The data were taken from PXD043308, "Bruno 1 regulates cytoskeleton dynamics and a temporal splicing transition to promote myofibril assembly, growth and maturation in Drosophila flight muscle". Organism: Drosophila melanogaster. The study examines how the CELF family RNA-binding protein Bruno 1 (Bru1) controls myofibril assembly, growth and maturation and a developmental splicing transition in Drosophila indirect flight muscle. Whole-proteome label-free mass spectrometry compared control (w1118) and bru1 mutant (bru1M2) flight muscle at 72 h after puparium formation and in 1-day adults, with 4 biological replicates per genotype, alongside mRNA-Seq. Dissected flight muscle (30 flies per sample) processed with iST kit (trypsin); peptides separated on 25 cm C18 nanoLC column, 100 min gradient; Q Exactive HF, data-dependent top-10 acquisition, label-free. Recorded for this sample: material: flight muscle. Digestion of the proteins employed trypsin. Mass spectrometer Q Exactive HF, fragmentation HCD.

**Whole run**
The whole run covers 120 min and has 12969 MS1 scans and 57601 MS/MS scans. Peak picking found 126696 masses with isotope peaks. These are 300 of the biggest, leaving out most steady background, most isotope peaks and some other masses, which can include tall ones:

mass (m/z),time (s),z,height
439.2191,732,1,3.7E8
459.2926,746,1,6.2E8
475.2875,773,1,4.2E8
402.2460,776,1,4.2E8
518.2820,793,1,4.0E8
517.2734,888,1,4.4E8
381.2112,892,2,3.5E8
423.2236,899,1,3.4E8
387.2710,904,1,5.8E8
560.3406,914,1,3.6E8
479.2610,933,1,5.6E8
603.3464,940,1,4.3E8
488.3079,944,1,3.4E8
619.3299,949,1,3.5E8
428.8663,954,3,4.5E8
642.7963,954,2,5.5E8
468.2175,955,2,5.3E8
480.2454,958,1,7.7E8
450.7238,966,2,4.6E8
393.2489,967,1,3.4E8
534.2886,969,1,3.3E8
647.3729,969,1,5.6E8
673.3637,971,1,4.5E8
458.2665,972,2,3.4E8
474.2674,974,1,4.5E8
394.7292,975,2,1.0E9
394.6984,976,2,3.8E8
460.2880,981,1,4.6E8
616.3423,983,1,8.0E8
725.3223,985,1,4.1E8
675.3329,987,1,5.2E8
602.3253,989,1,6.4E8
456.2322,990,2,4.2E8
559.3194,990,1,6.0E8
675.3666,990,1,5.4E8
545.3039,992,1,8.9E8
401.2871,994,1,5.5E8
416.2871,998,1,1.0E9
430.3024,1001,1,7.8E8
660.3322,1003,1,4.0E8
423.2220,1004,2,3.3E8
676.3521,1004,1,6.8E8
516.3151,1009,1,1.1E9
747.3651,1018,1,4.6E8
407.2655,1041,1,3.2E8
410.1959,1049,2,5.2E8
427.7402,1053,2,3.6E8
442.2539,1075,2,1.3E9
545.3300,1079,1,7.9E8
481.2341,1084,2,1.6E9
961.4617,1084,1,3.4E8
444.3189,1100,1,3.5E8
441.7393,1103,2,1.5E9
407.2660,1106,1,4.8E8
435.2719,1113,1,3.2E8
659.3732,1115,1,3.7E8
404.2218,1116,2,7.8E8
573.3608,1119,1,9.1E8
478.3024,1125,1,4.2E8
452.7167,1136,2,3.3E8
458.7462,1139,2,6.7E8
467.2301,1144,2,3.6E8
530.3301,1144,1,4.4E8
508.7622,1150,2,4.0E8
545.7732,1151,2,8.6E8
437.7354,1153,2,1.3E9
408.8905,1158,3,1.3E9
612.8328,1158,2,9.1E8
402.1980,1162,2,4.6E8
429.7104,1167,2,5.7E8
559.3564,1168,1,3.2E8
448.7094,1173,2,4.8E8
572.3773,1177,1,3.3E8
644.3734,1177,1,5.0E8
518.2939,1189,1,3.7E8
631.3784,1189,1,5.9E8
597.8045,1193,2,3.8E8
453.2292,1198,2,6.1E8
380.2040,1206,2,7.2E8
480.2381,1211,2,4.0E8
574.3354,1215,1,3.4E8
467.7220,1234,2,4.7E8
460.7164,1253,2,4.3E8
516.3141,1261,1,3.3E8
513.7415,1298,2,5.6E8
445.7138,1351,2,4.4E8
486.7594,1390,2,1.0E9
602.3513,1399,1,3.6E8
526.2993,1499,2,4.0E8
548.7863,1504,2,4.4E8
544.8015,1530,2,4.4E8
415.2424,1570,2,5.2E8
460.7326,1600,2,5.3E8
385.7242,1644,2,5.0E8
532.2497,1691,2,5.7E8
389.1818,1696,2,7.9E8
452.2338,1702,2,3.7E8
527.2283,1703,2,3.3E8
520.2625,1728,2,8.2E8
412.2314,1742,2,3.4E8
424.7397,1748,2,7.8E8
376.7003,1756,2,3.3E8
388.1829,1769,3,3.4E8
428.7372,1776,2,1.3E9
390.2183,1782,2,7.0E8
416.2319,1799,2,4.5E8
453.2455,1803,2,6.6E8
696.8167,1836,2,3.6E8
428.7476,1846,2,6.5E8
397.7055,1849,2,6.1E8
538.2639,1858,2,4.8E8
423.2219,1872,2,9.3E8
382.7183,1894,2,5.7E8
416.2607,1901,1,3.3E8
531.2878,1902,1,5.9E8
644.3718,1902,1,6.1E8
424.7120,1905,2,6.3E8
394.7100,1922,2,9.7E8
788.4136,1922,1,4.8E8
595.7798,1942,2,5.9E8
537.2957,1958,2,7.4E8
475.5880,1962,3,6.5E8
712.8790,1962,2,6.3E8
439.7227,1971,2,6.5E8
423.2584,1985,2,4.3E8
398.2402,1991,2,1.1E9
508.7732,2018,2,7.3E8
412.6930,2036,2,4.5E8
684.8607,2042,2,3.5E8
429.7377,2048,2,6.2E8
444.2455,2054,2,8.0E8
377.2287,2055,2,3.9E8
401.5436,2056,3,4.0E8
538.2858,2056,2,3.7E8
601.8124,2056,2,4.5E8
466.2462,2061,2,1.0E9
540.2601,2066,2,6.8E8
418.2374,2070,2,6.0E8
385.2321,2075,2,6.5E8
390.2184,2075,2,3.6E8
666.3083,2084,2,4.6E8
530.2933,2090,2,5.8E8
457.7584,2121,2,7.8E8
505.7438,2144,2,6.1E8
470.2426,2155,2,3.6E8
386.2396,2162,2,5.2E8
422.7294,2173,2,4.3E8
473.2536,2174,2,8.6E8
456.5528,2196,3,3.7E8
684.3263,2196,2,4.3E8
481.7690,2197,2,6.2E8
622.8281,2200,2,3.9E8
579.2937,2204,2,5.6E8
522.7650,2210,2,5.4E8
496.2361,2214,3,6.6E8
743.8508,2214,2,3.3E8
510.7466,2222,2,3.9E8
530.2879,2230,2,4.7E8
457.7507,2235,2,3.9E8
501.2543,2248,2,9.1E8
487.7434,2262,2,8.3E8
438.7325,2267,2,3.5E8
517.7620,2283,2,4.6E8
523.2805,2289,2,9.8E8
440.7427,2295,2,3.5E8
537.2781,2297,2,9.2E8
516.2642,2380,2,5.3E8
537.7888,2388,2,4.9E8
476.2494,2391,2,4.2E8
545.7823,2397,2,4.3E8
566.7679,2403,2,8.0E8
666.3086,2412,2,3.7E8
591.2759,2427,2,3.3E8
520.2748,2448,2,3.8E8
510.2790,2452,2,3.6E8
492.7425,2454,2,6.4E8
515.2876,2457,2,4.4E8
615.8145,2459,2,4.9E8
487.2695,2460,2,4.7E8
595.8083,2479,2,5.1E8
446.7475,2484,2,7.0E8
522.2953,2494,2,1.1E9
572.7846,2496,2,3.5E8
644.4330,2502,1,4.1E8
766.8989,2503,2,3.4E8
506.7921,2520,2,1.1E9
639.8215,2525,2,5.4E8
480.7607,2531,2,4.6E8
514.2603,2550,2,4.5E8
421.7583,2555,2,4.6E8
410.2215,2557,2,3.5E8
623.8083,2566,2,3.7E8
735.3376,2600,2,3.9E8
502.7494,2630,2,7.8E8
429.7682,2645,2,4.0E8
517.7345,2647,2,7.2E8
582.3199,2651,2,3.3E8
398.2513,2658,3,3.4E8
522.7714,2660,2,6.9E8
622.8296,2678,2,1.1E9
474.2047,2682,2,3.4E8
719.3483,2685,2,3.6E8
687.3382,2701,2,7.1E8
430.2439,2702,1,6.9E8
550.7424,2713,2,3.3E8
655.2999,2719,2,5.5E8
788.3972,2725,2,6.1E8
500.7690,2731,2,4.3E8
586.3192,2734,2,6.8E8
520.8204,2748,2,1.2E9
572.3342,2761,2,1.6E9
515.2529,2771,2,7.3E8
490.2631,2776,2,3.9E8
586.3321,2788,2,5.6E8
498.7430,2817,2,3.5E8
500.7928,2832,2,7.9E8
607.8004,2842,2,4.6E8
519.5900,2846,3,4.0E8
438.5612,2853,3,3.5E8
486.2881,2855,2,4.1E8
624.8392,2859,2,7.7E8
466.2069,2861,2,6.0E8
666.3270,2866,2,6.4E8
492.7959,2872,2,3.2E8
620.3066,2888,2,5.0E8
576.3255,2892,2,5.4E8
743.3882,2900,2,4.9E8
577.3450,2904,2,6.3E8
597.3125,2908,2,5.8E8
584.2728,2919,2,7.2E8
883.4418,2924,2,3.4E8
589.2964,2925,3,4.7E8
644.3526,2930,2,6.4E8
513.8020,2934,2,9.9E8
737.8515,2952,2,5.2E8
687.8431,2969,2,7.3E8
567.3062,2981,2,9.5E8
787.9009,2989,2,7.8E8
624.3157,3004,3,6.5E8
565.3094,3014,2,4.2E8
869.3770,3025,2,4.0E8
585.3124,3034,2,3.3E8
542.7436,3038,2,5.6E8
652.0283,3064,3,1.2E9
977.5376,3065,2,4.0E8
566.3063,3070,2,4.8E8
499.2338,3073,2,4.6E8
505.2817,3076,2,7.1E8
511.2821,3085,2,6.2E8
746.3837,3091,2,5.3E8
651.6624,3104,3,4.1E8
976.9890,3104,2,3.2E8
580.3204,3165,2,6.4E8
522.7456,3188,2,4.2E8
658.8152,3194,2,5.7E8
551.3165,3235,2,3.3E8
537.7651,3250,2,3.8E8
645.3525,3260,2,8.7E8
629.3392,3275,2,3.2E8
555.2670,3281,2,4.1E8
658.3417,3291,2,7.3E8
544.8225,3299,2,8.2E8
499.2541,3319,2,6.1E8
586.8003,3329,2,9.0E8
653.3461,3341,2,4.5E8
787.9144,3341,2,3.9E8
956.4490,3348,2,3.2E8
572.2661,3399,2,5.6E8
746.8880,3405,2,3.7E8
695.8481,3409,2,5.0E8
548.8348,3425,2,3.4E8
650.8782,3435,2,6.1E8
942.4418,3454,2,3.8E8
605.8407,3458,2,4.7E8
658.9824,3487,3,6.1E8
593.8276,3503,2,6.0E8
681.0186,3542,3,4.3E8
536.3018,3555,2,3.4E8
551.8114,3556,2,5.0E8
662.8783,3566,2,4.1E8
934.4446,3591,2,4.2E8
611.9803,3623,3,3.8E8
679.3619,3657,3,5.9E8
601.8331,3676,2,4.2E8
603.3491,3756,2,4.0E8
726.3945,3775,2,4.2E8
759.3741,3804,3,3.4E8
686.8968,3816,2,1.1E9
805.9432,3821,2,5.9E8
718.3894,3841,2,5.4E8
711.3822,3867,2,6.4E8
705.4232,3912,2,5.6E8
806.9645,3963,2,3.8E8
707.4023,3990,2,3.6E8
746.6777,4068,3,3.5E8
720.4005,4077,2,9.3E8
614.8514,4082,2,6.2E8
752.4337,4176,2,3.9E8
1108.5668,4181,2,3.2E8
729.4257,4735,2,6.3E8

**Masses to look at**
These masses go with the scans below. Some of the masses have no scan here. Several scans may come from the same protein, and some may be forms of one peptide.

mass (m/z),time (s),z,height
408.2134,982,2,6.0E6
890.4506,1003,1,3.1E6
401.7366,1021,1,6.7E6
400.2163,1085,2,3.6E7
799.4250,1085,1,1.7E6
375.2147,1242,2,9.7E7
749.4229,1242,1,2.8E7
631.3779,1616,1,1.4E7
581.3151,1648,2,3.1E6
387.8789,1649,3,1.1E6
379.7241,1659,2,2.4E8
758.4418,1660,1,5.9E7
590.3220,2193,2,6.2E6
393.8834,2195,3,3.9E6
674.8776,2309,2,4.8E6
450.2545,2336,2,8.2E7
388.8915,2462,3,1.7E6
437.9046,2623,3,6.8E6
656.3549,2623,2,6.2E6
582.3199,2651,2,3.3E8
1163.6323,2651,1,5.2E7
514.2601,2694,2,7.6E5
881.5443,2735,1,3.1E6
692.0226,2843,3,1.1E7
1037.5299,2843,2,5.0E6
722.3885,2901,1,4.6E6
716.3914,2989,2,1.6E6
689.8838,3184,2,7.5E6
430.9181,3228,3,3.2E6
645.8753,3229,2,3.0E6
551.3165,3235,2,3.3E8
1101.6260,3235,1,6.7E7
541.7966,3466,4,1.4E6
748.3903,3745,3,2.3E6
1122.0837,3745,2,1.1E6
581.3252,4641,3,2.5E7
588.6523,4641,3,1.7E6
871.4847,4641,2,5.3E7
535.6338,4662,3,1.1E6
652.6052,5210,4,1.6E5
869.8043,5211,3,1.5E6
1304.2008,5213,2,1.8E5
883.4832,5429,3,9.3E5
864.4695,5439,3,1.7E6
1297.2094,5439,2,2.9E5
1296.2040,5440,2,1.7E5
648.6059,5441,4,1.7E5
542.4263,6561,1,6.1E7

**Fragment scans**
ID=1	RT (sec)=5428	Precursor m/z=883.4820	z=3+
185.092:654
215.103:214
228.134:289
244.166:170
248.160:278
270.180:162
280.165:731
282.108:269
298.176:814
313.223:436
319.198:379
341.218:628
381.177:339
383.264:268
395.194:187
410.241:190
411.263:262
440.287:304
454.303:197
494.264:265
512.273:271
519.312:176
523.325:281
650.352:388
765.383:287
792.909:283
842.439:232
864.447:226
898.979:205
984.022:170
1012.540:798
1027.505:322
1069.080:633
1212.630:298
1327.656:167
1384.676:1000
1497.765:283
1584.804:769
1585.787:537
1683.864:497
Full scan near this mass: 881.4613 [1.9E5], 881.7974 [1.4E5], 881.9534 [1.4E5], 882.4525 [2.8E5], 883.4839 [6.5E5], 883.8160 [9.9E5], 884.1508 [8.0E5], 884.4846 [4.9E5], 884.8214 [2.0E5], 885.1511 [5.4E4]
Sequence: VDPSIIGGLIVSIGDK[Carbamidomethyl]YVDMSIATK
Match confidence: 90%
Explained peaks: 248.160 y2; 319.198 y3; 519.312 y5; 650.352 y6; 765.383 y7; 864.447 y8; 1027.505 y9; 1212.630 y10; 1327.656 y11; 1384.676 y12; 1497.765 y13; 1584.804 y14; 792.909 y14^2; 1683.864 y15; 842.439 y15^2; 898.979 y16^2; 984.022 y18^2; 1012.540 y19^2; 1069.080 y20^2; 215.103 b2; 512.273 b5; 381.177 b4-18; 494.264 b5-18; 185.092 internal PS; 228.134 internal IGG; 280.165 internal PSI-18; 298.176 internal PSI; 341.218 internal IIGG; 383.264 internal GLIV; 411.263 internal PSII

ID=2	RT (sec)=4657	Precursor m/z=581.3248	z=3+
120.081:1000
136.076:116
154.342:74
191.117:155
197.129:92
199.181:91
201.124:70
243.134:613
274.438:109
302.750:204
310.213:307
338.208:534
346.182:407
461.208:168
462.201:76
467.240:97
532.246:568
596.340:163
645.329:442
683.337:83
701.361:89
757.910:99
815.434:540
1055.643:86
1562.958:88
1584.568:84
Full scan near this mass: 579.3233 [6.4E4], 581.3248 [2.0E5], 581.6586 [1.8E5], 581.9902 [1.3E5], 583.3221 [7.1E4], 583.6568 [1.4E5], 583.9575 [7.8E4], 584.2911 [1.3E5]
Sequence: FAPATVNLLGLLADNGR
Match confidence: 90%
Explained peaks: 346.182 y3; 461.208 y4; 532.246 y5; 645.329 y6; 815.434 y8; 701.361 b7; 191.117 a2; 201.124 internal TV; 596.340 internal PATVNL; 120.081 Imm-F

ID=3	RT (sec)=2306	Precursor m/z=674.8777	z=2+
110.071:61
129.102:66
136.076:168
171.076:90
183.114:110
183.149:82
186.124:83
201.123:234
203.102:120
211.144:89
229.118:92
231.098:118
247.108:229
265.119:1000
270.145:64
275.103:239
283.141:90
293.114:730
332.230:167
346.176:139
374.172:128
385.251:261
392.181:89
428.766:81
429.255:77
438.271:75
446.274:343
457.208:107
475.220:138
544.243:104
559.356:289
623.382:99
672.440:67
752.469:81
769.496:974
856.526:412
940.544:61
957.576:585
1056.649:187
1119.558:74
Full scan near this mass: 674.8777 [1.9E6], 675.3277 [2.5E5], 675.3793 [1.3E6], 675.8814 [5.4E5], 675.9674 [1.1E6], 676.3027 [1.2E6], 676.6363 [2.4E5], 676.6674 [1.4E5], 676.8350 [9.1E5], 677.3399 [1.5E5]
Sequence: EYVTSPIINK[Carbamidomethyl]K
Match confidence: 70%
Explained peaks: 332.230 y2; 446.274 y3; 559.356 y4; 672.440 y5; 769.496 y6; 385.251 y6^2; 856.526 y7; 428.766 y7^2; 957.576 y8; 1056.649 y9; 293.114 b2; 392.181 b3; 129.102 y1-18; 752.469 y6-17; 940.544 y8-17; 275.103 b2-18; 374.172 b3-18; 475.220 b4-18; 265.119 a2; 183.114 internal VT-18; 183.149 internal PI-28; 201.123 internal VT; 211.144 internal PI; 438.271 internal PIIN; 136.076 Imm-Y

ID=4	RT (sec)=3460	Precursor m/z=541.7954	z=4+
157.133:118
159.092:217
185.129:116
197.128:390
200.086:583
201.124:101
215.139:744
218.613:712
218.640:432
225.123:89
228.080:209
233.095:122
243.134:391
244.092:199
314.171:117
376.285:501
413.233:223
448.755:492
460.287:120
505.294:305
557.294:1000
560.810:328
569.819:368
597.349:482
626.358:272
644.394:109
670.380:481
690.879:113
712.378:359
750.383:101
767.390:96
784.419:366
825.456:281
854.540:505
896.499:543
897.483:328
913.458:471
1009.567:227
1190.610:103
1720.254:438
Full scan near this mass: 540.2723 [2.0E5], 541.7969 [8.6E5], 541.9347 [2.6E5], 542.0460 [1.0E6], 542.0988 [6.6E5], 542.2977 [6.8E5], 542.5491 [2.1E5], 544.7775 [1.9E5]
Sequence: LSQLDQVEKDLTALQATIR, carrying a sodium ion in place of a proton (+21.982 Da) at an undetermined site
Match confidence: 40%
Explained peaks: 460.287 y4; 626.358 y11^2; 690.879 y12^2; 201.124 b2; 557.294 b5; 784.419 b7; 913.458 b8; 767.390 b7-17

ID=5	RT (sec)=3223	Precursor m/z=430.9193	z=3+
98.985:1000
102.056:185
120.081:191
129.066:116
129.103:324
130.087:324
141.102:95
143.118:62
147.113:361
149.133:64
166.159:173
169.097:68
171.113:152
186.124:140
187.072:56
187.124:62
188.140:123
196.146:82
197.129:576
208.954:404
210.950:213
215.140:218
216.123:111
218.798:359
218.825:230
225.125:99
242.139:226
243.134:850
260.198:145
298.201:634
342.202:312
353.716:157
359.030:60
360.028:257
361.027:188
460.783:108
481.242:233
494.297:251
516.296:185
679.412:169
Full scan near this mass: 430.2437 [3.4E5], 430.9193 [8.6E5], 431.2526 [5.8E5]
Sequence: QLEGALK[Carbamidomethyl]SFLK
Match confidence: 90%
Explained peaks: 147.113 y1; 260.198 y2; 494.297 y4; 679.412 y5; 460.783 y8^2; 129.103 y1-18; 130.087 y1-17; 516.296 y9-18^2; 225.125 b2-17; 481.242 b5-18; 102.056 Imm-E; 120.081 Imm-F

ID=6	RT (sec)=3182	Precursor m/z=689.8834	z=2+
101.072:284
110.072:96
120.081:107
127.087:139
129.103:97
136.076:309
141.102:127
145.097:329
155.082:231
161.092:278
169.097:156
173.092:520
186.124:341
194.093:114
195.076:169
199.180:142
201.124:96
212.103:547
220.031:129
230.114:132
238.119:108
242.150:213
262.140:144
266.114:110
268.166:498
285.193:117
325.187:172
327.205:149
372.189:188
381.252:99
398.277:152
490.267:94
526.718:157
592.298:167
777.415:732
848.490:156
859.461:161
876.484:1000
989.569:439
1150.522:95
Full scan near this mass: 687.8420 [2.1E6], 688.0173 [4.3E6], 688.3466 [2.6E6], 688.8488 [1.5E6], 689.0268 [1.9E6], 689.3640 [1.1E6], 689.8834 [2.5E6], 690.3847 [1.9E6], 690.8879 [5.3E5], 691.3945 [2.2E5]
Sequence: VK[Carbamidomethyl]LYTDVIQTAA
Match confidence: 45%
Competing matches: [Carbamidomethyl]-VKLYTDVIQTAA [30%]
Explained peaks for the first candidate: 161.092 y2; 262.140 y3; 285.193 b2; 398.277 b3; 777.415 b6; 876.484 b7; 989.569 b8; 372.189 y4-18; 268.166 b2-17; 381.252 b3-17; 859.461 b7-17; 848.490 a7; 145.097 internal TA-28; 155.082 internal TA-18; 173.092 internal TA; 212.103 internal QT-18; 230.114 internal QT; 242.150 internal IQ; 101.072 Imm-Q; 136.076 Imm-Y

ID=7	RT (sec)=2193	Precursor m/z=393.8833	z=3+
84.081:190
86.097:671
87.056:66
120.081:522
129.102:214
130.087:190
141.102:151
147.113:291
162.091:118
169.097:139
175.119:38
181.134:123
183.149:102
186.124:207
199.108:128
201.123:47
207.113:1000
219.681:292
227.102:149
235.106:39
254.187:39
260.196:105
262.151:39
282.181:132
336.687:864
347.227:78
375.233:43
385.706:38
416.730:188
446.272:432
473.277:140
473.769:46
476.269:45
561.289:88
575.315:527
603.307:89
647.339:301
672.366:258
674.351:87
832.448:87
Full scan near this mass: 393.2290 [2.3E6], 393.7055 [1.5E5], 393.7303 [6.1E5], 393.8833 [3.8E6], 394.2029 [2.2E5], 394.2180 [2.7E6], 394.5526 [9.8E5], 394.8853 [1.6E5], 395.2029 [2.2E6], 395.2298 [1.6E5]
Sequence: SFLK[Carbamidomethyl]GNESLK
Match confidence: 75%
Explained peaks: 147.113 y1; 260.196 y2; 347.227 y3; 476.269 y4; 647.339 y6; 832.448 y7; 416.730 y7^2; 473.277 y8^2; 235.106 b2; 129.102 y1-18; 130.087 y1-17; 207.113 a2; 201.123 internal SL; 446.272 internal FLK[Carbamidomethyl]; 84.081 Imm-K-17; 86.097 Imm-L/I; 87.056 Imm-N; 120.081 Imm-F

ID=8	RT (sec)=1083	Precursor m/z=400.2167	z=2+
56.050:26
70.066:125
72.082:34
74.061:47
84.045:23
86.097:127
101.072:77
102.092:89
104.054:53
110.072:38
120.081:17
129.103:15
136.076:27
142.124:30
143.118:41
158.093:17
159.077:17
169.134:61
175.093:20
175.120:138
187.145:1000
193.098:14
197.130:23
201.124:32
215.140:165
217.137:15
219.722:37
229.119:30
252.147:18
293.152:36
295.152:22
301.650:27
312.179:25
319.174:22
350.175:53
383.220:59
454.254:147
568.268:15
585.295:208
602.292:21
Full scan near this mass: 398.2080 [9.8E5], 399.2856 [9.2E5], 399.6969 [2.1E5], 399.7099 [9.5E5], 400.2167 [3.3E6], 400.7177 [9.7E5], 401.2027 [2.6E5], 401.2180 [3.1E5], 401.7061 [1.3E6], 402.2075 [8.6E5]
Sequence: TIMAAHR
Match confidence: 99%
Explained peaks: 175.120 y1; 312.179 y2; 383.220 y3; 454.254 y4; 585.295 y5; 293.152 y5^2; 215.140 b2; 158.093 y1-17; 295.152 y2-17; 568.268 y5-17; 197.130 b2-18; 74.061 a1; 187.145 a2; 86.097 Imm-L/I; 104.054 Imm-M; 110.072 Imm-H

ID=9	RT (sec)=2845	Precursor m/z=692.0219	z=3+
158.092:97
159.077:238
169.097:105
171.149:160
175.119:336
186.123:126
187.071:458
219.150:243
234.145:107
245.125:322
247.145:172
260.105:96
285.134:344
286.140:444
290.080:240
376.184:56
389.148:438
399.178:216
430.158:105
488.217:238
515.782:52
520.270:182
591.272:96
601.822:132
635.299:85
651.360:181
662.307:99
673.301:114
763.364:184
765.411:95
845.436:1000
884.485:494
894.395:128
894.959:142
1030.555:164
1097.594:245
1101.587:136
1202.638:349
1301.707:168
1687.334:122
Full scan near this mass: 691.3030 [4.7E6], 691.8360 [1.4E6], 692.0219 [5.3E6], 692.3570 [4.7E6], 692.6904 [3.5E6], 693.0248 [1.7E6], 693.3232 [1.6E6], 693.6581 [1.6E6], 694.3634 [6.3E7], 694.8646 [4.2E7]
Sequence: GEVVC[Carbamidomethyl]EVVTAK[Carbamidomethyl]PLDASQSK
Match confidence: 75%
Explained peaks: 234.145 y2; 520.270 y5; 635.299 y6; 845.436 y8; 1030.555 y9; 515.782 y9^2; 1101.587 y10; 1202.638 y11; 601.822 y11^2; 1301.707 y12; 651.360 y12^2; 765.411 y14^2; 894.959 y16^2; 187.071 b2; 286.140 b3; 159.077 a2; 260.105 internal VC[Carbamidomethyl]; 290.080 internal C[Carbamidomethyl]E; 389.148 internal VC[Carbamidomethyl]E; 488.217 internal EVVC[Carbamidomethyl]

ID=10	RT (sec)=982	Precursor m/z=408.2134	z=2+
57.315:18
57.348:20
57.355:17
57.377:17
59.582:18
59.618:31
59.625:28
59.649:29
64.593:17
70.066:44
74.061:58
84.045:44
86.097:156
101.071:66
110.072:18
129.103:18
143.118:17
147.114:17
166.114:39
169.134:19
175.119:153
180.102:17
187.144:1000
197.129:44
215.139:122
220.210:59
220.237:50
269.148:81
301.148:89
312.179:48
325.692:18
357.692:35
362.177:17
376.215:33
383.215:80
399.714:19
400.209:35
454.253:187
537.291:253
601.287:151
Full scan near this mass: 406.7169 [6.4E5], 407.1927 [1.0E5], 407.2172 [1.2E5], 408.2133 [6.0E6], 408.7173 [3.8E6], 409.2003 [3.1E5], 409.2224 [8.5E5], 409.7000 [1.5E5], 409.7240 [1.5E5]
Compared with scan 8, the neutral mass is about 15.99 Da heavier. The peaks in common include that scan's b2, y1, y2, y3 and y4. Shifted by that mass, divided by the ion's charge: that scan's y5 to 601.287, y5^2 to 301.148.
Sequence: TIM[Oxidation]AAHR
Match confidence: 99%
Explained peaks: 175.119 y1; 312.179 y2; 383.215 y3; 454.253 y4; 601.287 y5; 301.148 y5^2; 357.692 y6^2; 215.139 b2; 362.177 b3; 537.291 y5-64; 269.148 y5-64^2; 325.692 y6-64^2; 197.129 b2-18; 74.061 a1; 187.144 a2; 376.215 precursor-64^2; 86.097 Imm-L/I; 110.072 Imm-H

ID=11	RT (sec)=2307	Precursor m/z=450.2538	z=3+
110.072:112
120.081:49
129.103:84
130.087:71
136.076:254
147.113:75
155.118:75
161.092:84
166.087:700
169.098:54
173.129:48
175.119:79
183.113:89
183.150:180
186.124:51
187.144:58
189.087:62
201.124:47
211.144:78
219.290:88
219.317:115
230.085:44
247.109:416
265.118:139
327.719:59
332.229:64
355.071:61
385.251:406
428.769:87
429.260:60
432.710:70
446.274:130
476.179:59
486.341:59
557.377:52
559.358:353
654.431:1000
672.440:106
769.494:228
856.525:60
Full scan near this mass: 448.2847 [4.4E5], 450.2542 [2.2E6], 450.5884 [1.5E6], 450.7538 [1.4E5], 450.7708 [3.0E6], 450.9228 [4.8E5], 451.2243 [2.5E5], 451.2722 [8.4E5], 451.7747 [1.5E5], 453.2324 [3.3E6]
Sequence: EYVTSPIINK[Carbamidomethyl]K
Match confidence: 90%
Explained peaks: 147.113 y1; 332.229 y2; 446.274 y3; 559.358 y4; 672.440 y5; 769.494 y6; 385.251 y6^2; 856.525 y7; 428.769 y7^2; 129.103 y1-18; 130.087 y1-17; 265.118 a2; 136.076 Imm-Y

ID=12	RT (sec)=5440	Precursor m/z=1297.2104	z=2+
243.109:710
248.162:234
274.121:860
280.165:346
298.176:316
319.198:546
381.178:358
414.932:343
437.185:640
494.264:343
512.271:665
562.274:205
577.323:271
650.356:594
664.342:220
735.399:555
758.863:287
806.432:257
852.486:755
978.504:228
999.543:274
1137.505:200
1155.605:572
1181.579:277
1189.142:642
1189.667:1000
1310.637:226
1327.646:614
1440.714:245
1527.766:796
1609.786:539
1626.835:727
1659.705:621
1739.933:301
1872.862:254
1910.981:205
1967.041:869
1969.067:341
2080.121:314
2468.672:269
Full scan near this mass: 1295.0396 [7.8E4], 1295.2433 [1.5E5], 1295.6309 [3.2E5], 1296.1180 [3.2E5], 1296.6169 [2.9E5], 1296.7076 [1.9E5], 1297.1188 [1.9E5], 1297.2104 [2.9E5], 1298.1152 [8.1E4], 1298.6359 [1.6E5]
Sequence: VDPSIIGGLIVSIGDKYVDMSIATK picked at isotope +2
Match confidence: 99%
Explained peaks: 248.162 y2; 319.198 y3; 650.356 y6; 1155.605 y10; 1327.646 y12; 664.342 y12^2; 1440.714 y13; 1527.766 y14; 1626.835 y15; 1739.933 y16; 1967.041 y19; 2080.121 y20; 1189.142 y23^2; 512.271 b5; 852.486 b9; 1310.637 y12-17; 1609.786 y15-17; 381.178 b4-18; 494.264 b5-18; 280.165 internal PSI-18; 298.176 internal PSI

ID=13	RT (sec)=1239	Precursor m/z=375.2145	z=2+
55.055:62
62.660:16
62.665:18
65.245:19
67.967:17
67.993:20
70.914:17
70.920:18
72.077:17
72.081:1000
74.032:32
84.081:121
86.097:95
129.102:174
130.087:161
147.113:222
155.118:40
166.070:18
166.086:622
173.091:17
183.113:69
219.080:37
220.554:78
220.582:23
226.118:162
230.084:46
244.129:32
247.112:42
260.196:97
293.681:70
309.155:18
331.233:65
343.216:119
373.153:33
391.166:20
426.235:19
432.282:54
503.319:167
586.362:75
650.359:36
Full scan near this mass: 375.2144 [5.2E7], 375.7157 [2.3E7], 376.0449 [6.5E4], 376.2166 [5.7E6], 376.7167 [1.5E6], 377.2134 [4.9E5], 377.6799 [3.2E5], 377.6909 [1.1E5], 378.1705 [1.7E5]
Sequence: VM[Oxidation]ATALK
Match confidence: 99%
Explained peaks: 147.113 y1; 260.196 y2; 331.233 y3; 432.282 y4; 503.319 y5; 650.359 y6; 247.112 b2; 129.102 y1-18; 130.087 y1-17; 183.113 b2-64; 426.235 b5-64; 343.216 precursor-64^2; 173.091 internal AT; 219.080 internal M[Oxidation]A; 226.118 internal ATA-18; 244.129 internal ATA; 391.166 internal M[Oxidation]ATA; 72.081 Imm-V; 84.081 Imm-K-17; 86.097 Imm-L/I

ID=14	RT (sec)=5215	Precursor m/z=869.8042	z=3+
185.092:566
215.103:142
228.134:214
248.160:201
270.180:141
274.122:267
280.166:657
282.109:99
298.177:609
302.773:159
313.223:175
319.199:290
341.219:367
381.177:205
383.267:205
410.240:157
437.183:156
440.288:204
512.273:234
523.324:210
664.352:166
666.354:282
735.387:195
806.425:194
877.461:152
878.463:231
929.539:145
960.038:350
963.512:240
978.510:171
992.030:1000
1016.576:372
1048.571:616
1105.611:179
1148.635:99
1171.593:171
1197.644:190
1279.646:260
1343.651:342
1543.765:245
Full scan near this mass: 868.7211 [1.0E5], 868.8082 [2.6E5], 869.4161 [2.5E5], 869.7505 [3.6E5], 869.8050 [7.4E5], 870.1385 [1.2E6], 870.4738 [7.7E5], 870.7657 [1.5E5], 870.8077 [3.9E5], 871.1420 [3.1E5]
Relative to scan 1, the neutral mass is about 41.03 Da lighter. Recurring here: that scan's b2, b5, y2 and y3. Moved by the same mass, divided by the ion's charge: that scan's y10 to 1171.593, y12 to 1343.651, y14 to 1543.765, y16^2 to 878.463, y18^2 to 963.512.
Sequence: VDPSIIGGLIVSIGDKYVDM[Oxidation]SIATK
Match confidence: 99%
Explained peaks: 248.160 y2; 319.199 y3; 666.354 y6; 1171.593 y10; 1343.651 y12; 1543.765 y14; 878.463 y16^2; 963.512 y18^2; 992.030 y19^2; 1048.571 y20^2; 1148.635 y22^2; 215.103 b2; 512.273 b5; 1279.646 y12-64; 1016.576 y20-64^2; 381.177 b4-18; 228.134 internal IGG; 280.166 internal PSI-18; 298.177 internal PSI; 341.219 internal IIGG; 383.267 internal GLIV

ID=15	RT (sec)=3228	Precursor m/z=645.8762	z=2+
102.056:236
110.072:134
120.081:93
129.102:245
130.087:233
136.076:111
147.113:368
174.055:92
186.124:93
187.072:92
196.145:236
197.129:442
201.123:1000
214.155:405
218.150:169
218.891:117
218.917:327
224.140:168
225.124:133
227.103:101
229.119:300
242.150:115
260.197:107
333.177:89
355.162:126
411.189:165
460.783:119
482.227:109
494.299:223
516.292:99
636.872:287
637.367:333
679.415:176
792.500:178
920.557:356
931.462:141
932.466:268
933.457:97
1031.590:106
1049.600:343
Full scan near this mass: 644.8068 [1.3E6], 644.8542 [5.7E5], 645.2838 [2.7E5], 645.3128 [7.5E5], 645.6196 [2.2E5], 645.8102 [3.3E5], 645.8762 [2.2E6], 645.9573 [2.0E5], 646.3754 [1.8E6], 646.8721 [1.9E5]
The same neutral mass as scan 5, at another charge and at about the same time. Shared peaks include scan 5's y1, y2, y4, y5 and y8^2.
Sequence: QLEGALK[Carbamidomethyl]SFLK
Match confidence: 90%
Explained peaks: 147.113 y1; 260.197 y2; 494.299 y4; 679.415 y5; 792.500 y6; 920.557 y8; 460.783 y8^2; 1049.600 y9; 242.150 b2; 129.102 y1-18; 130.087 y1-17; 1031.590 y9-18; 224.140 b2-18; 225.124 b2-17; 411.189 b4-17; 482.227 b5-17; 214.155 a2; 636.872 precursor-18^2; 637.367 precursor-17^2; 187.072 internal EG; 102.056 Imm-E; 120.081 Imm-F

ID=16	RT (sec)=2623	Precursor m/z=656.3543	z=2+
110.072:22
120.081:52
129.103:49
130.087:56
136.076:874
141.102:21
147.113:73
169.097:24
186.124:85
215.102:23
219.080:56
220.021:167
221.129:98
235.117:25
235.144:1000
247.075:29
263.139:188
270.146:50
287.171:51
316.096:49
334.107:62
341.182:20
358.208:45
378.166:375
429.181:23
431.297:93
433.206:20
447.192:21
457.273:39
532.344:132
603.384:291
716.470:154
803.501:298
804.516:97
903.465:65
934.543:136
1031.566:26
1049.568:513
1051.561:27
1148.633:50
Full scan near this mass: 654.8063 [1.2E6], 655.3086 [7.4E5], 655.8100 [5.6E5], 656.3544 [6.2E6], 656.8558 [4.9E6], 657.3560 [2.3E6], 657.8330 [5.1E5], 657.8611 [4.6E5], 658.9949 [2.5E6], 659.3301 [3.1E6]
Sequence: YVDMSIATK[Carbamidomethyl]VK
Match confidence: 75%
Explained peaks: 147.113 y1; 431.297 y3; 532.344 y4; 603.384 y5; 716.470 y6; 803.501 y7; 934.543 y8; 1049.568 y9; 1148.633 y10; 263.139 b2; 378.166 b3; 129.103 y1-18; 130.087 y1-17; 1031.566 y9-18; 235.144 a2; 215.102 internal VD; 219.080 internal MS; 247.075 internal DM; 287.171 internal TK[Carbamidomethyl]; 316.096 internal DMS-18; 334.107 internal DMS; 358.208 internal ATK[Carbamidomethyl]; 447.192 internal DMSI; 136.076 Imm-Y

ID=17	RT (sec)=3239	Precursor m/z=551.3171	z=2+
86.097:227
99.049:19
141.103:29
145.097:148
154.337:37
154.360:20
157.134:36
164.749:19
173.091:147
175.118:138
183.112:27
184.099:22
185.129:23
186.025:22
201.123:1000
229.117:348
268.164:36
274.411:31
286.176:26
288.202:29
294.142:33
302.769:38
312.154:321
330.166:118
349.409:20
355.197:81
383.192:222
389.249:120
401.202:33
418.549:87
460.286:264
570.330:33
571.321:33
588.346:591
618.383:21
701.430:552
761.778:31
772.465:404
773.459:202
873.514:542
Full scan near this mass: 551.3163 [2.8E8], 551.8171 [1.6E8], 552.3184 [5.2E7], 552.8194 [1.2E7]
Sequence: DLTALQATIR
Match confidence: 99%
Explained peaks: 175.118 y1; 288.202 y2; 389.249 y3; 460.286 y4; 588.346 y5; 701.430 y6; 772.465 y7; 873.514 y8; 229.117 b2; 330.166 b3; 401.202 b4; 570.330 y5-18; 571.321 y5-17; 312.154 b3-18; 383.192 b4-18; 201.123 a2; 145.097 internal TA-28; 157.134 internal AL-28; 173.091 internal TA; 185.129 internal AL; 268.164 internal LTA-18; 286.176 internal LTA; 86.097 Imm-L/I

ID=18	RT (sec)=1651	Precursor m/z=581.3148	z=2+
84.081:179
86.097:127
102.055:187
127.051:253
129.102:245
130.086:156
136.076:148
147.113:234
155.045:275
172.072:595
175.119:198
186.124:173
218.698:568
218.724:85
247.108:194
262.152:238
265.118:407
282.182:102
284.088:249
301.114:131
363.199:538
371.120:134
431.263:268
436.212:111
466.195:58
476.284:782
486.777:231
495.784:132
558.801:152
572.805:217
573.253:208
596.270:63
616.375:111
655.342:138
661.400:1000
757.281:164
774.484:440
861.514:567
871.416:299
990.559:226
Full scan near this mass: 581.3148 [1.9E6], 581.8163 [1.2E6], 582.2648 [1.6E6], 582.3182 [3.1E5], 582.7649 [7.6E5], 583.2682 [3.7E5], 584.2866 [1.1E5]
Sequence: GNESLK[Carbamidomethyl]ITSR
Match confidence: 90%
Explained peaks: 175.119 y1; 262.152 y2; 363.199 y3; 476.284 y4; 661.400 y5; 774.484 y6; 861.514 y7; 431.263 y7^2; 990.559 y8; 495.784 y8^2; 172.072 b2; 301.114 b3; 486.777 y8-18^2; 155.045 b2-17; 284.088 b3-17; 371.120 b4-17; 572.805 precursor-17^2; 86.097 Imm-L/I; 102.055 Imm-E

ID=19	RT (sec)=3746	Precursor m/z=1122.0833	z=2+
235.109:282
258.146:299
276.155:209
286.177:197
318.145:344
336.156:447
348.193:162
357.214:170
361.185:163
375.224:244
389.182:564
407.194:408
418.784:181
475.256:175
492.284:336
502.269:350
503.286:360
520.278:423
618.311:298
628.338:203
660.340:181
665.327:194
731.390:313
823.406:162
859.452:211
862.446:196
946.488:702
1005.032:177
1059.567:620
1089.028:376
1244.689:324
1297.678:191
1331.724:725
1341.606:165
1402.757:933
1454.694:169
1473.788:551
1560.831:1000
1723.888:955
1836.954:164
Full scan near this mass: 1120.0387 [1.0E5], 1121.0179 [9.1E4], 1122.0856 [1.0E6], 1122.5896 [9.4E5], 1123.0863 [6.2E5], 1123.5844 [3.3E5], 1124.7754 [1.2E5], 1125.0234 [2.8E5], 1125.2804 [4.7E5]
Sequence: YATALYSAASK[Carbamidomethyl]LSQLDQVEK
Match confidence: 90%
Explained peaks: 276.155 y2; 375.224 y3; 503.286 y4; 618.311 y5; 731.390 y6; 859.452 y7; 946.488 y8; 1059.567 y9; 1244.689 y10; 1331.724 y11; 1402.757 y12; 1473.788 y13; 1560.831 y14; 1723.888 y15; 862.446 y15^2; 1836.954 y16; 1005.032 y18^2; 235.109 b2; 336.156 b3; 407.194 b4; 520.278 b5; 1297.678 b12; 258.146 y2-18; 357.214 y3-18; 318.145 b3-18; 389.182 b4-18; 502.269 b5-18; 665.327 b6-18; 823.406 b8-18; 492.284 a5; 286.177 internal TAL; 348.193 internal ALY

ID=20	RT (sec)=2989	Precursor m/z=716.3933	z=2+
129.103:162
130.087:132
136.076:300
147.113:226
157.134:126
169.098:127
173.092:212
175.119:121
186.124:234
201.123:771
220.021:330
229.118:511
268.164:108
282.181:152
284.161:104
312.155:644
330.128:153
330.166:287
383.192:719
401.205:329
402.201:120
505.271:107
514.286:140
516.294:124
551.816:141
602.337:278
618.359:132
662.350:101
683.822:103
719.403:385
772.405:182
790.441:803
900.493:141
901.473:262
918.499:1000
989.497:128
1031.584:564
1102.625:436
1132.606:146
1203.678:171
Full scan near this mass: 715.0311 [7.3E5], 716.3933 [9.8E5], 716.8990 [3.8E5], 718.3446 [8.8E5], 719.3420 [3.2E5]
Relative to scan 17, this peptide measures about 330.15 Da heavier. Recurring here: that scan's b2, b3 and b4. Moved by the same mass: that scan's y1 to 505.271 (y4 here), y2 to 618.359 (y5 here), y3 to 719.403 (y6 here), y4 to 790.441 (y7 here), y5 to 918.499 (y8 here).
Sequence: DLTALQATIRSDK
Match confidence: 99%
Explained peaks: 147.113 y1; 505.271 y4; 618.359 y5; 719.403 y6; 790.441 y7; 918.499 y8; 1031.584 y9; 516.294 y9^2; 1102.625 y10; 551.816 y10^2; 1203.678 y11; 602.337 y11^2; 229.118 b2; 330.166 b3; 401.205 b4; 514.286 b5; 129.103 y1-18; 130.087 y1-17; 900.493 y8-18; 901.473 y8-17; 312.155 b3-18; 383.192 b4-18; 201.123 a2; 173.092 internal TA

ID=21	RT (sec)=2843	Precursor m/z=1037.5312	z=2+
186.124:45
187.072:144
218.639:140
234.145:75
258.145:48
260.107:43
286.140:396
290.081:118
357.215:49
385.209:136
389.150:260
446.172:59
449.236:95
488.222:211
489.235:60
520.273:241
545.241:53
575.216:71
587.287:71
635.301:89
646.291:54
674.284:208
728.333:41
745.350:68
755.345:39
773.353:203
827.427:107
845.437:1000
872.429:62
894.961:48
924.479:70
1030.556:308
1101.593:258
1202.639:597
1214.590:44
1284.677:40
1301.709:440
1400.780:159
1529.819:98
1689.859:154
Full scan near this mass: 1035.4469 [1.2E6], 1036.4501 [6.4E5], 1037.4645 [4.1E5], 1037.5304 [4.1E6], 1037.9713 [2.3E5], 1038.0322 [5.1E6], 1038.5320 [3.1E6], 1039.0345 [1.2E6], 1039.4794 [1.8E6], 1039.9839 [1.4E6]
Sequence: GEVVC[Carbamidomethyl]EVVTAK[Carbamidomethyl]PLDASQSK
Match confidence: 75%
Explained peaks: 234.145 y2; 449.236 y4; 520.273 y5; 635.301 y6; 845.437 y8; 1030.556 y9; 1101.593 y10; 1202.639 y11; 1301.709 y12; 1400.780 y13; 1529.819 y14; 1689.859 y15; 894.961 y16^2; 187.072 b2; 286.140 b3; 385.209 b4; 545.241 b5; 674.284 b6; 773.353 b7; 872.429 b8; 827.427 y8-18; 1284.677 y12-17; 755.345 b7-18; 258.145 a3; 357.215 a4; 646.291 a6; 260.107 internal VC[Carbamidomethyl]; 290.081 internal C[Carbamidomethyl]E; 389.150 internal VC[Carbamidomethyl]E; 488.222 internal EVVC[Carbamidomethyl]

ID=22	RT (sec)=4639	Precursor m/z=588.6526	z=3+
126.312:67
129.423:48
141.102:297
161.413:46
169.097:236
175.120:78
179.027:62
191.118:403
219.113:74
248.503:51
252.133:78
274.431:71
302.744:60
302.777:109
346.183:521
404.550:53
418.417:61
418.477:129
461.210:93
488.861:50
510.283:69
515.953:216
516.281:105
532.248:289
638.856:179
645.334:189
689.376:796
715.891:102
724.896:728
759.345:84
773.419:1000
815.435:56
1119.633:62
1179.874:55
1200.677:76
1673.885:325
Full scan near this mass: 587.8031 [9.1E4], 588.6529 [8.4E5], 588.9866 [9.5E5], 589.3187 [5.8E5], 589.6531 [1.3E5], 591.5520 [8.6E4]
Sequence: none found

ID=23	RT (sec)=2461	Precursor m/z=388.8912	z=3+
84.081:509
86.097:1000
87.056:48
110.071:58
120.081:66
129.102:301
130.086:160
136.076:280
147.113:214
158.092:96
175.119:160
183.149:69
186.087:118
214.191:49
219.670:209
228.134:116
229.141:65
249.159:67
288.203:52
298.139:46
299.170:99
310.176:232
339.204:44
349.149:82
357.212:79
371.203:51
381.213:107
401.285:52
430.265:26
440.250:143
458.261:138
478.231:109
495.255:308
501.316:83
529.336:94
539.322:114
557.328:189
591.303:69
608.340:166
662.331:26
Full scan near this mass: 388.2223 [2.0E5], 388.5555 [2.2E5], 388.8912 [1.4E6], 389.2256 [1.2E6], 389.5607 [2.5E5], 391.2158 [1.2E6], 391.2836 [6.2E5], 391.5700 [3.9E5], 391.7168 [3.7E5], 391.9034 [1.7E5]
Sequence: KLDTVINAYK
Match confidence: 99%
Explained peaks: 147.113 y1; 310.176 y2; 381.213 y3; 495.255 y4; 608.340 y5; 357.212 b3; 458.261 b4; 557.328 b5; 129.102 y1-18; 130.086 y1-17; 478.231 y4-17; 339.204 b3-18; 440.250 b4-18; 539.322 b5-18; 214.191 a2; 430.265 a4; 529.336 a5; 158.092 internal NA-28; 186.087 internal NA; 228.134 internal IN; 299.170 internal INA; 349.149 internal NAY; 84.081 Imm-K-17; 86.097 Imm-L/I; 87.056 Imm-N; 136.076 Imm-Y

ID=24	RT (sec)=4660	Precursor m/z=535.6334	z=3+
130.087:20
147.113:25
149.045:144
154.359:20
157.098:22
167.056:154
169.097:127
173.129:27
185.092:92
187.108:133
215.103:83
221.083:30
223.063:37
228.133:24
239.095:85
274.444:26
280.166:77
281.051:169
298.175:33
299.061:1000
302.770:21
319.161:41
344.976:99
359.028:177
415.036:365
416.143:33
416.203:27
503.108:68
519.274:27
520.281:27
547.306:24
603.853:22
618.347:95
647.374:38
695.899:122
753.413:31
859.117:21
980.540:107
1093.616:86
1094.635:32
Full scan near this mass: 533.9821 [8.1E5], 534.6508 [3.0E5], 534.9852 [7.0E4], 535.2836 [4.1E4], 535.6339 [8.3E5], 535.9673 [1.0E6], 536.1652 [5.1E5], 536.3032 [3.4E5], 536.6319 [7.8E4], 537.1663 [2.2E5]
Sequence: no reliable match

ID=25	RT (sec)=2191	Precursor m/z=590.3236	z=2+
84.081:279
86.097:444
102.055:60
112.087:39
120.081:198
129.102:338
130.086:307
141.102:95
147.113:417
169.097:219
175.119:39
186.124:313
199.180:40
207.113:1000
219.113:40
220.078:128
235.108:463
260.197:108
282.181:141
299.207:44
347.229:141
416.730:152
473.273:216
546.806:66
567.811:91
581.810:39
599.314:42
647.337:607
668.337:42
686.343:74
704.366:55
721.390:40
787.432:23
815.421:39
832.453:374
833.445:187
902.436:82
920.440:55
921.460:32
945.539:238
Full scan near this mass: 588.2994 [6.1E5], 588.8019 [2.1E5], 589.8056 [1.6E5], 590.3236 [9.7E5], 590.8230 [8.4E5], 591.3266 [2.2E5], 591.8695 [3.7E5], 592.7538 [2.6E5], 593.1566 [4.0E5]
Sequence: SFLK[Carbamidomethyl]GNESLK
Match confidence: 75%
Explained peaks: 147.113 y1; 260.197 y2; 347.229 y3; 647.337 y6; 832.453 y7; 416.730 y7^2; 945.539 y8; 473.273 y8^2; 546.806 y9^2; 235.108 b2; 704.366 b6; 920.440 b8; 129.102 y1-18; 130.086 y1-17; 815.421 y7-17; 902.436 b8-18; 207.113 a2; 581.810 precursor-17^2; 299.207 internal LK[Carbamidomethyl]; 84.081 Imm-K-17; 86.097 Imm-L/I; 102.055 Imm-E; 120.081 Imm-F

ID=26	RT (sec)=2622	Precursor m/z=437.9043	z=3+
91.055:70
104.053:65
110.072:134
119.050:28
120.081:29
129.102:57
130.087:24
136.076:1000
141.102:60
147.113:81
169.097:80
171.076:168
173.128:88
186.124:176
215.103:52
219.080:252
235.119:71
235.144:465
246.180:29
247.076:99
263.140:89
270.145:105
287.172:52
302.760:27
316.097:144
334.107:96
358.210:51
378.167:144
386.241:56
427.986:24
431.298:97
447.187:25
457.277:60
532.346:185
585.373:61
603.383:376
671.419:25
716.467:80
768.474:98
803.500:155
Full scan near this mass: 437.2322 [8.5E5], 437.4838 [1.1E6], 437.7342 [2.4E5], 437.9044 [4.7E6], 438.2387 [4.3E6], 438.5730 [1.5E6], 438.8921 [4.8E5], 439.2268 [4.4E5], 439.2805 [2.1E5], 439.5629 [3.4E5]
Sequence: YVDMSIATK[Carbamidomethyl]VK
Match confidence: 90%
Explained peaks: 147.113 y1; 246.180 y2; 431.298 y3; 532.346 y4; 603.383 y5; 716.467 y6; 803.500 y7; 263.140 b2; 378.167 b3; 129.102 y1-18; 130.087 y1-17; 585.373 y5-18; 235.144 a2; 215.103 internal VD; 219.080 internal MS; 247.076 internal DM; 287.172 internal TK[Carbamidomethyl]; 316.097 internal DMS-18; 334.107 internal DMS; 358.210 internal ATK[Carbamidomethyl]; 386.241 internal TK[Carbamidomethyl]V; 457.277 internal ATK[Carbamidomethyl]V; 104.053 Imm-M; 136.076 Imm-Y

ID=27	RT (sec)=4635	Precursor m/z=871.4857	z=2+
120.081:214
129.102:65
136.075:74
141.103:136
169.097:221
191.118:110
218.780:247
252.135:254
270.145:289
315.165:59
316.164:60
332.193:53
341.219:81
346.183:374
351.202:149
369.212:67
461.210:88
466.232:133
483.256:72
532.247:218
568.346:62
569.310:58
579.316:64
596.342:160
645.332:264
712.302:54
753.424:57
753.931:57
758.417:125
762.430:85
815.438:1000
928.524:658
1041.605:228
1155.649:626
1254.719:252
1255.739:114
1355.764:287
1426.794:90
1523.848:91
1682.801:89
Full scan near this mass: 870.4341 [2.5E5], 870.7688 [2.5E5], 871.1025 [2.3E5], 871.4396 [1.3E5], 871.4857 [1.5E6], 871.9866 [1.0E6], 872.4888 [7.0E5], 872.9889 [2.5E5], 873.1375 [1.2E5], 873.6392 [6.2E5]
The same neutral mass as scan 2, in a different charge state and at about the same time. Recurring here: that scan's y3, y4, y5, y6 and y8.
Sequence: FAPATVNLLGLLADNGR
Match confidence: 99%
Explained peaks: 346.183 y3; 461.210 y4; 532.247 y5; 645.332 y6; 758.417 y7; 815.438 y8; 928.524 y9; 1041.605 y10; 1155.649 y11; 1254.719 y12; 1355.764 y13; 1426.794 y14; 1523.848 y15; 762.430 y15^2; 316.164 b3; 753.424 y15-18^2; 569.310 b6-18; 191.118 a2; 141.103 internal AP-28; 169.097 internal AP; 252.135 internal PAT-18; 270.145 internal PAT; 315.165 internal TVN; 341.219 internal NLL; 369.212 internal PATV; 483.256 internal PATVN; 596.342 internal PATVNL; 120.081 Imm-F; 753.931 y15-18^2 iso1

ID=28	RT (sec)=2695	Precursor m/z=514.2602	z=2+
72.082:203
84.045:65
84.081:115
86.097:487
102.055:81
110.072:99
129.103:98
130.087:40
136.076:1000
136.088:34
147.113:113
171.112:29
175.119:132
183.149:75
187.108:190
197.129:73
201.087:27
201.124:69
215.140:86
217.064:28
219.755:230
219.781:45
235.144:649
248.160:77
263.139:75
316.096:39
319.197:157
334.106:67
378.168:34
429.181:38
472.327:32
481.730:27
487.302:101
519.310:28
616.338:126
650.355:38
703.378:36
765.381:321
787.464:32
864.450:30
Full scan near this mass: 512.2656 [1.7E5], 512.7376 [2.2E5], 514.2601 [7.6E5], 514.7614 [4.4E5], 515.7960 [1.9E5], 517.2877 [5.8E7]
Relative to scan 26, this peptide measures about 284.19 Da lighter. Shared peaks include scan 26's b2, b3 and y1. Shifted by that mass: scan 26's y4 to 248.160 (y2 here), y5 to 319.197 (y3 here), y7 to 519.310 (y5 here).
Sequence: YVDMSIATK
Match confidence: 99%
Explained peaks: 147.113 y1; 248.160 y2; 319.197 y3; 519.310 y5; 650.355 y6; 765.381 y7; 864.450 y8; 263.139 b2; 378.168 b3; 129.103 y1-18; 130.087 y1-17; 235.144 a2; 201.124 internal SI; 316.096 internal DMS-18; 334.106 internal DMS; 72.082 Imm-V; 84.081 Imm-K-17; 86.097 Imm-L/I; 136.076 Imm-Y

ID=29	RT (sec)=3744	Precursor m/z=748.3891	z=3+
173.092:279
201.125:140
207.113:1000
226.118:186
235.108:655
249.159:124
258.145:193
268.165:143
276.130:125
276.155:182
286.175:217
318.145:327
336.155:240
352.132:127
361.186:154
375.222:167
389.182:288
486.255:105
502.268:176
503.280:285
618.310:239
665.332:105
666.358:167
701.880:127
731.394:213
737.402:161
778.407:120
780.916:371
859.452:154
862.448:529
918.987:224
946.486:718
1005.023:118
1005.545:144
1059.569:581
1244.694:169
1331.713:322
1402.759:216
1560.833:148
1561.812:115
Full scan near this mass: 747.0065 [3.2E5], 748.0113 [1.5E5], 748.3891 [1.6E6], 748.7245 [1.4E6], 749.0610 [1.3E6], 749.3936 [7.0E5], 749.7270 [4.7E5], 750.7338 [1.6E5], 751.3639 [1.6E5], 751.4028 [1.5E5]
Same neutral mass as scan 19, in a different charge state and at about the same time. The peaks in common include that scan's y8, y9, y10, y11, y12, y14, y15^2 and y18^2.
Sequence: YATALYSAASK[Carbamidomethyl]LSQLDQVEK
Match confidence: 90%
Explained peaks: 276.155 y2; 375.222 y3; 503.280 y4; 618.310 y5; 731.394 y6; 859.452 y7; 946.486 y8; 1059.569 y9; 1244.694 y10; 1331.713 y11; 666.358 y11^2; 1402.759 y12; 701.880 y12^2; 737.402 y13^2; 1560.833 y14; 780.916 y14^2; 862.448 y15^2; 918.987 y16^2; 1005.023 y18^2; 235.108 b2; 336.155 b3; 258.145 y2-18; 486.255 y4-17; 318.145 b3-18; 389.182 b4-18; 502.268 b5-18; 665.332 b6-18; 207.113 a2; 173.092 internal AT; 201.125 internal LS; 268.165 internal TAL-18; 286.175 internal TAL

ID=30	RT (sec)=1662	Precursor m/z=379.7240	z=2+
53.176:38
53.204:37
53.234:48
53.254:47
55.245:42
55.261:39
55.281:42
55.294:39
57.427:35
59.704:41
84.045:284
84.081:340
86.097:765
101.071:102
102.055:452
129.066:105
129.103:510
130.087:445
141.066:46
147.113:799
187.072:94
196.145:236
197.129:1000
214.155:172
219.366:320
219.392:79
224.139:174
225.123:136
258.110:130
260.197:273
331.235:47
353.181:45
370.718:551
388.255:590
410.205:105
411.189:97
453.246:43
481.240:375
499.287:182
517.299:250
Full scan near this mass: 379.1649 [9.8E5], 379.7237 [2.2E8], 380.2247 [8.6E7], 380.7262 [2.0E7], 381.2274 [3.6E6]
Against scan 15, this peptide measures about 532.30 Da lighter. The peaks in common include scan 15's y1 and y2. Shifted by that mass: scan 15's y8 to 388.255 (y4 here), y9 to 517.299 (y5 here).
Sequence: QLEGALK
Match confidence: 95%
Explained peaks: 147.113 y1; 260.197 y2; 331.235 y3; 388.255 y4; 517.299 y5; 129.103 y1-18; 130.087 y1-17; 499.287 y5-18; 224.139 b2-18; 225.123 b2-17; 353.181 b3-18; 410.205 b4-18; 411.189 b4-17; 481.240 b5-18; 101.071 a1; 214.155 a2; 370.718 precursor-18^2; 129.066 internal GA; 187.072 internal EG; 258.110 internal EGA; 84.045 Imm-E-18; 84.081 Imm-K-17; 86.097 Imm-L/I; 102.055 Imm-E

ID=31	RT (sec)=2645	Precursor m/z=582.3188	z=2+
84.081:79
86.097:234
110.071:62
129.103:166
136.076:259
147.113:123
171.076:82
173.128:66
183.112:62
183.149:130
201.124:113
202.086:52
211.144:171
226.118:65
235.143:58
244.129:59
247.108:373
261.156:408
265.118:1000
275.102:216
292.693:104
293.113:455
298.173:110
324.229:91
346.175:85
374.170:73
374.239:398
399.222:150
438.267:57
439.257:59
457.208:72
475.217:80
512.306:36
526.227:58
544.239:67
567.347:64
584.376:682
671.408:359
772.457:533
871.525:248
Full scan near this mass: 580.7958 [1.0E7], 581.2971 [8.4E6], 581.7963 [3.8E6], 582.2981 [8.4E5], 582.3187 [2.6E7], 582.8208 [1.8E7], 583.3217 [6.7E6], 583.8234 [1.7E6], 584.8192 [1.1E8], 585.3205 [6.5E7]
Relative to scan 11, this peptide measures about 185.12 Da lighter. Shared peaks include that scan's y1. Shifted by that mass, divided by the ion's charge: scan 11's y3 to 261.156 (y2 here), y4 to 374.239 (y3 here), y6 to 584.376 (y5 here), y6^2 to 292.693 (y5^2 here), y7 to 671.408 (y6 here).
Sequence: EYVTSPIINK
Match confidence: 99%
Explained peaks: 147.113 y1; 261.156 y2; 374.239 y3; 584.376 y5; 292.693 y5^2; 671.408 y6; 772.457 y7; 871.525 y8; 293.113 b2; 129.103 y1-18; 244.129 y2-17; 567.347 y5-17; 275.102 b2-18; 374.170 b3-18; 475.217 b4-18; 265.118 a2; 173.128 internal VT-28; 183.112 internal VT-18; 183.149 internal PI-28; 201.124 internal VT; 211.144 internal PI; 324.229 internal PII; 399.222 internal TSPI; 84.081 Imm-K-17; 86.097 Imm-L/I; 136.076 Imm-Y

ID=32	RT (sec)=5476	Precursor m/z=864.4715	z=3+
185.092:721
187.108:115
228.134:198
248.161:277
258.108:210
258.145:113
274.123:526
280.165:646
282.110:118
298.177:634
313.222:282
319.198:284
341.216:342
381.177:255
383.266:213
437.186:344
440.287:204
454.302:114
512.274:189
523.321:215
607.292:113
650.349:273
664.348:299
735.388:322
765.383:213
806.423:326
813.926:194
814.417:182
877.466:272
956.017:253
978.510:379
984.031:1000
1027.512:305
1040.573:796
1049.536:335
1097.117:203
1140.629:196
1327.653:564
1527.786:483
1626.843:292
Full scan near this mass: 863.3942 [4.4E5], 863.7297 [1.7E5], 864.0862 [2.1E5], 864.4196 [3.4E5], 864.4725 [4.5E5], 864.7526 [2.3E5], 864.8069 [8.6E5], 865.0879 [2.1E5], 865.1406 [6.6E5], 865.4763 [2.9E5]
Relative to scan 1, the neutral mass is about 57.03 Da lighter. Shared peaks include scan 1's b5, y2, y3, y6, y7 and y9. Moved by the same mass, divided by the ion's charge: that scan's y12 to 1327.653, y14 to 1527.786, y15 to 1626.843, y15^2 to 813.926, y19^2 to 984.031.
Sequence: VDPSIIGGLIVSIGDKYVDMSIATK
Match confidence: 99%
Explained peaks: 248.161 y2; 319.198 y3; 650.349 y6; 765.383 y7; 1027.512 y9; 1327.653 y12; 1527.786 y14; 1626.843 y15; 813.926 y15^2; 984.031 y19^2; 1040.573 y20^2; 1097.117 y21^2; 1140.629 y22^2; 512.274 b5; 381.177 b4-18; 187.108 a2; 185.092 internal PS; 228.134 internal IGG; 258.145 internal SIG; 280.165 internal PSI-18; 298.177 internal PSI; 341.216 internal IIGG; 383.266 internal GLIV

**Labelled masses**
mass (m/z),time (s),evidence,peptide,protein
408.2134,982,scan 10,TIM[Oxidation]AAHR,ATPsynO
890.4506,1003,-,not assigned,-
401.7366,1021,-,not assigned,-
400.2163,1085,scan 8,TIMAAHR,ATPsynO
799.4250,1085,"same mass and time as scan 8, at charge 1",TIMAAHR,ATPsynO
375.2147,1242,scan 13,VM[Oxidation]ATALK,ATPsynO
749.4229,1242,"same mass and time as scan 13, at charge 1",VM[Oxidation]ATALK,ATPsynO
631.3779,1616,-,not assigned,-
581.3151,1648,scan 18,GNESLK[Carbamidomethyl]ITSR,ATPsynO
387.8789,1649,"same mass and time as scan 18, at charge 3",GNESLK[Carbamidomethyl]ITSR,ATPsynO
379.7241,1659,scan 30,QLEGALK,ATPsynO
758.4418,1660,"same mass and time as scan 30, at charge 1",QLEGALK,ATPsynO
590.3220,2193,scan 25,SFLK[Carbamidomethyl]GNESLK (uncertain),"ATPsynO, if the peptide is right"
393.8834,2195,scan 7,SFLK[Carbamidomethyl]GNESLK (uncertain),"ATPsynO, if the peptide is right"
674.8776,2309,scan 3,EYVTSPIINK[Carbamidomethyl]K (uncertain),"ATPsynO, if the peptide is right"
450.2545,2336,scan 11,EYVTSPIINK[Carbamidomethyl]K,ATPsynO
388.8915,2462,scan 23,KLDTVINAYK,ATPsynO
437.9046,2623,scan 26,YVDMSIATK[Carbamidomethyl]VK,ATPsynO
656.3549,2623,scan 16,YVDMSIATK[Carbamidomethyl]VK (uncertain),"ATPsynO, if the peptide is right"
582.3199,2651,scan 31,EYVTSPIINK,ATPsynO
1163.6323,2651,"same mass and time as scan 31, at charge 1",EYVTSPIINK,ATPsynO
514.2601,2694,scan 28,YVDMSIATK,ATPsynO
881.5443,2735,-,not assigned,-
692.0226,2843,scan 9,GEVVC[Carbamidomethyl]EVVTAK[Carbamidomethyl]PLDASQSK (uncertain),"ATPsynO, if the peptide is right"
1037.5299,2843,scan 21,GEVVC[Carbamidomethyl]EVVTAK[Carbamidomethyl]PLDASQSK (uncertain),"ATPsynO, if the peptide is right"
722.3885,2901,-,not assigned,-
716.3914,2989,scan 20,DLTALQATIRSDK,ATPsynO
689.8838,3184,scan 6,VK[Carbamidomethyl]LYTDVIQTAA (only a guess),"ATPsynO, if the peptide is right"
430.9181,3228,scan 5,QLEGALK[Carbamidomethyl]SFLK,ATPsynO
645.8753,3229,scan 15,QLEGALK[Carbamidomethyl]SFLK,ATPsynO
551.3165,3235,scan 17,DLTALQATIR,ATPsynO
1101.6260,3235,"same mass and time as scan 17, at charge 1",DLTALQATIR,ATPsynO
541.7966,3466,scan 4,"LSQLDQVEKDLTALQATIR and a sodium ion in place of a proton (+21.982 Da), position not fixed by the fragments (only a guess)","ATPsynO, if the peptide is right"
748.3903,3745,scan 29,YATALYSAASK[Carbamidomethyl]LSQLDQVEK,ATPsynO
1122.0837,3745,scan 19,YATALYSAASK[Carbamidomethyl]LSQLDQVEK,ATPsynO
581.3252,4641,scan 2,FAPATVNLLGLLADNGR,ATPsynO
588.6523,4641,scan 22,not assigned,-
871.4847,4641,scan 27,FAPATVNLLGLLADNGR,ATPsynO
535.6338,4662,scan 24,not assigned,-
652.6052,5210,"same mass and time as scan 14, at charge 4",VDPSIIGGLIVSIGDKYVDM[Oxidation]SIATK,ATPsynO
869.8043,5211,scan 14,VDPSIIGGLIVSIGDKYVDM[Oxidation]SIATK,ATPsynO
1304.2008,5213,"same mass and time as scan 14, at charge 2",VDPSIIGGLIVSIGDKYVDM[Oxidation]SIATK,ATPsynO
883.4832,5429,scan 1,VDPSIIGGLIVSIGDK[Carbamidomethyl]YVDMSIATK,ATPsynO
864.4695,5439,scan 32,VDPSIIGGLIVSIGDKYVDMSIATK,ATPsynO
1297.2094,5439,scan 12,VDPSIIGGLIVSIGDKYVDMSIATK picked at isotope +2,ATPsynO
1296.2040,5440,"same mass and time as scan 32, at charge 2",VDPSIIGGLIVSIGDKYVDMSIATK,ATPsynO
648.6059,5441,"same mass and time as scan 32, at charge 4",VDPSIIGGLIVSIGDKYVDMSIATK,ATPsynO
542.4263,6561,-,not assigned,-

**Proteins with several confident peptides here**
- Scans 1, 2, 5, 8, 10, 11, 12, 13, 14, 15, 17, 18, 19, 20, 23, 26, 27, 28, 29, 30, 31 and 32: 15 peptides of ATP synthase subunit O, mitochondrial (ATPsynO, Q24439). These scans cover residues 36-68, 72-89, 97-113, 116-132 and 152-199 of its 209 residues. Scans 3, 4, 6, 7, 9, 16, 21 and 25 may belong here too.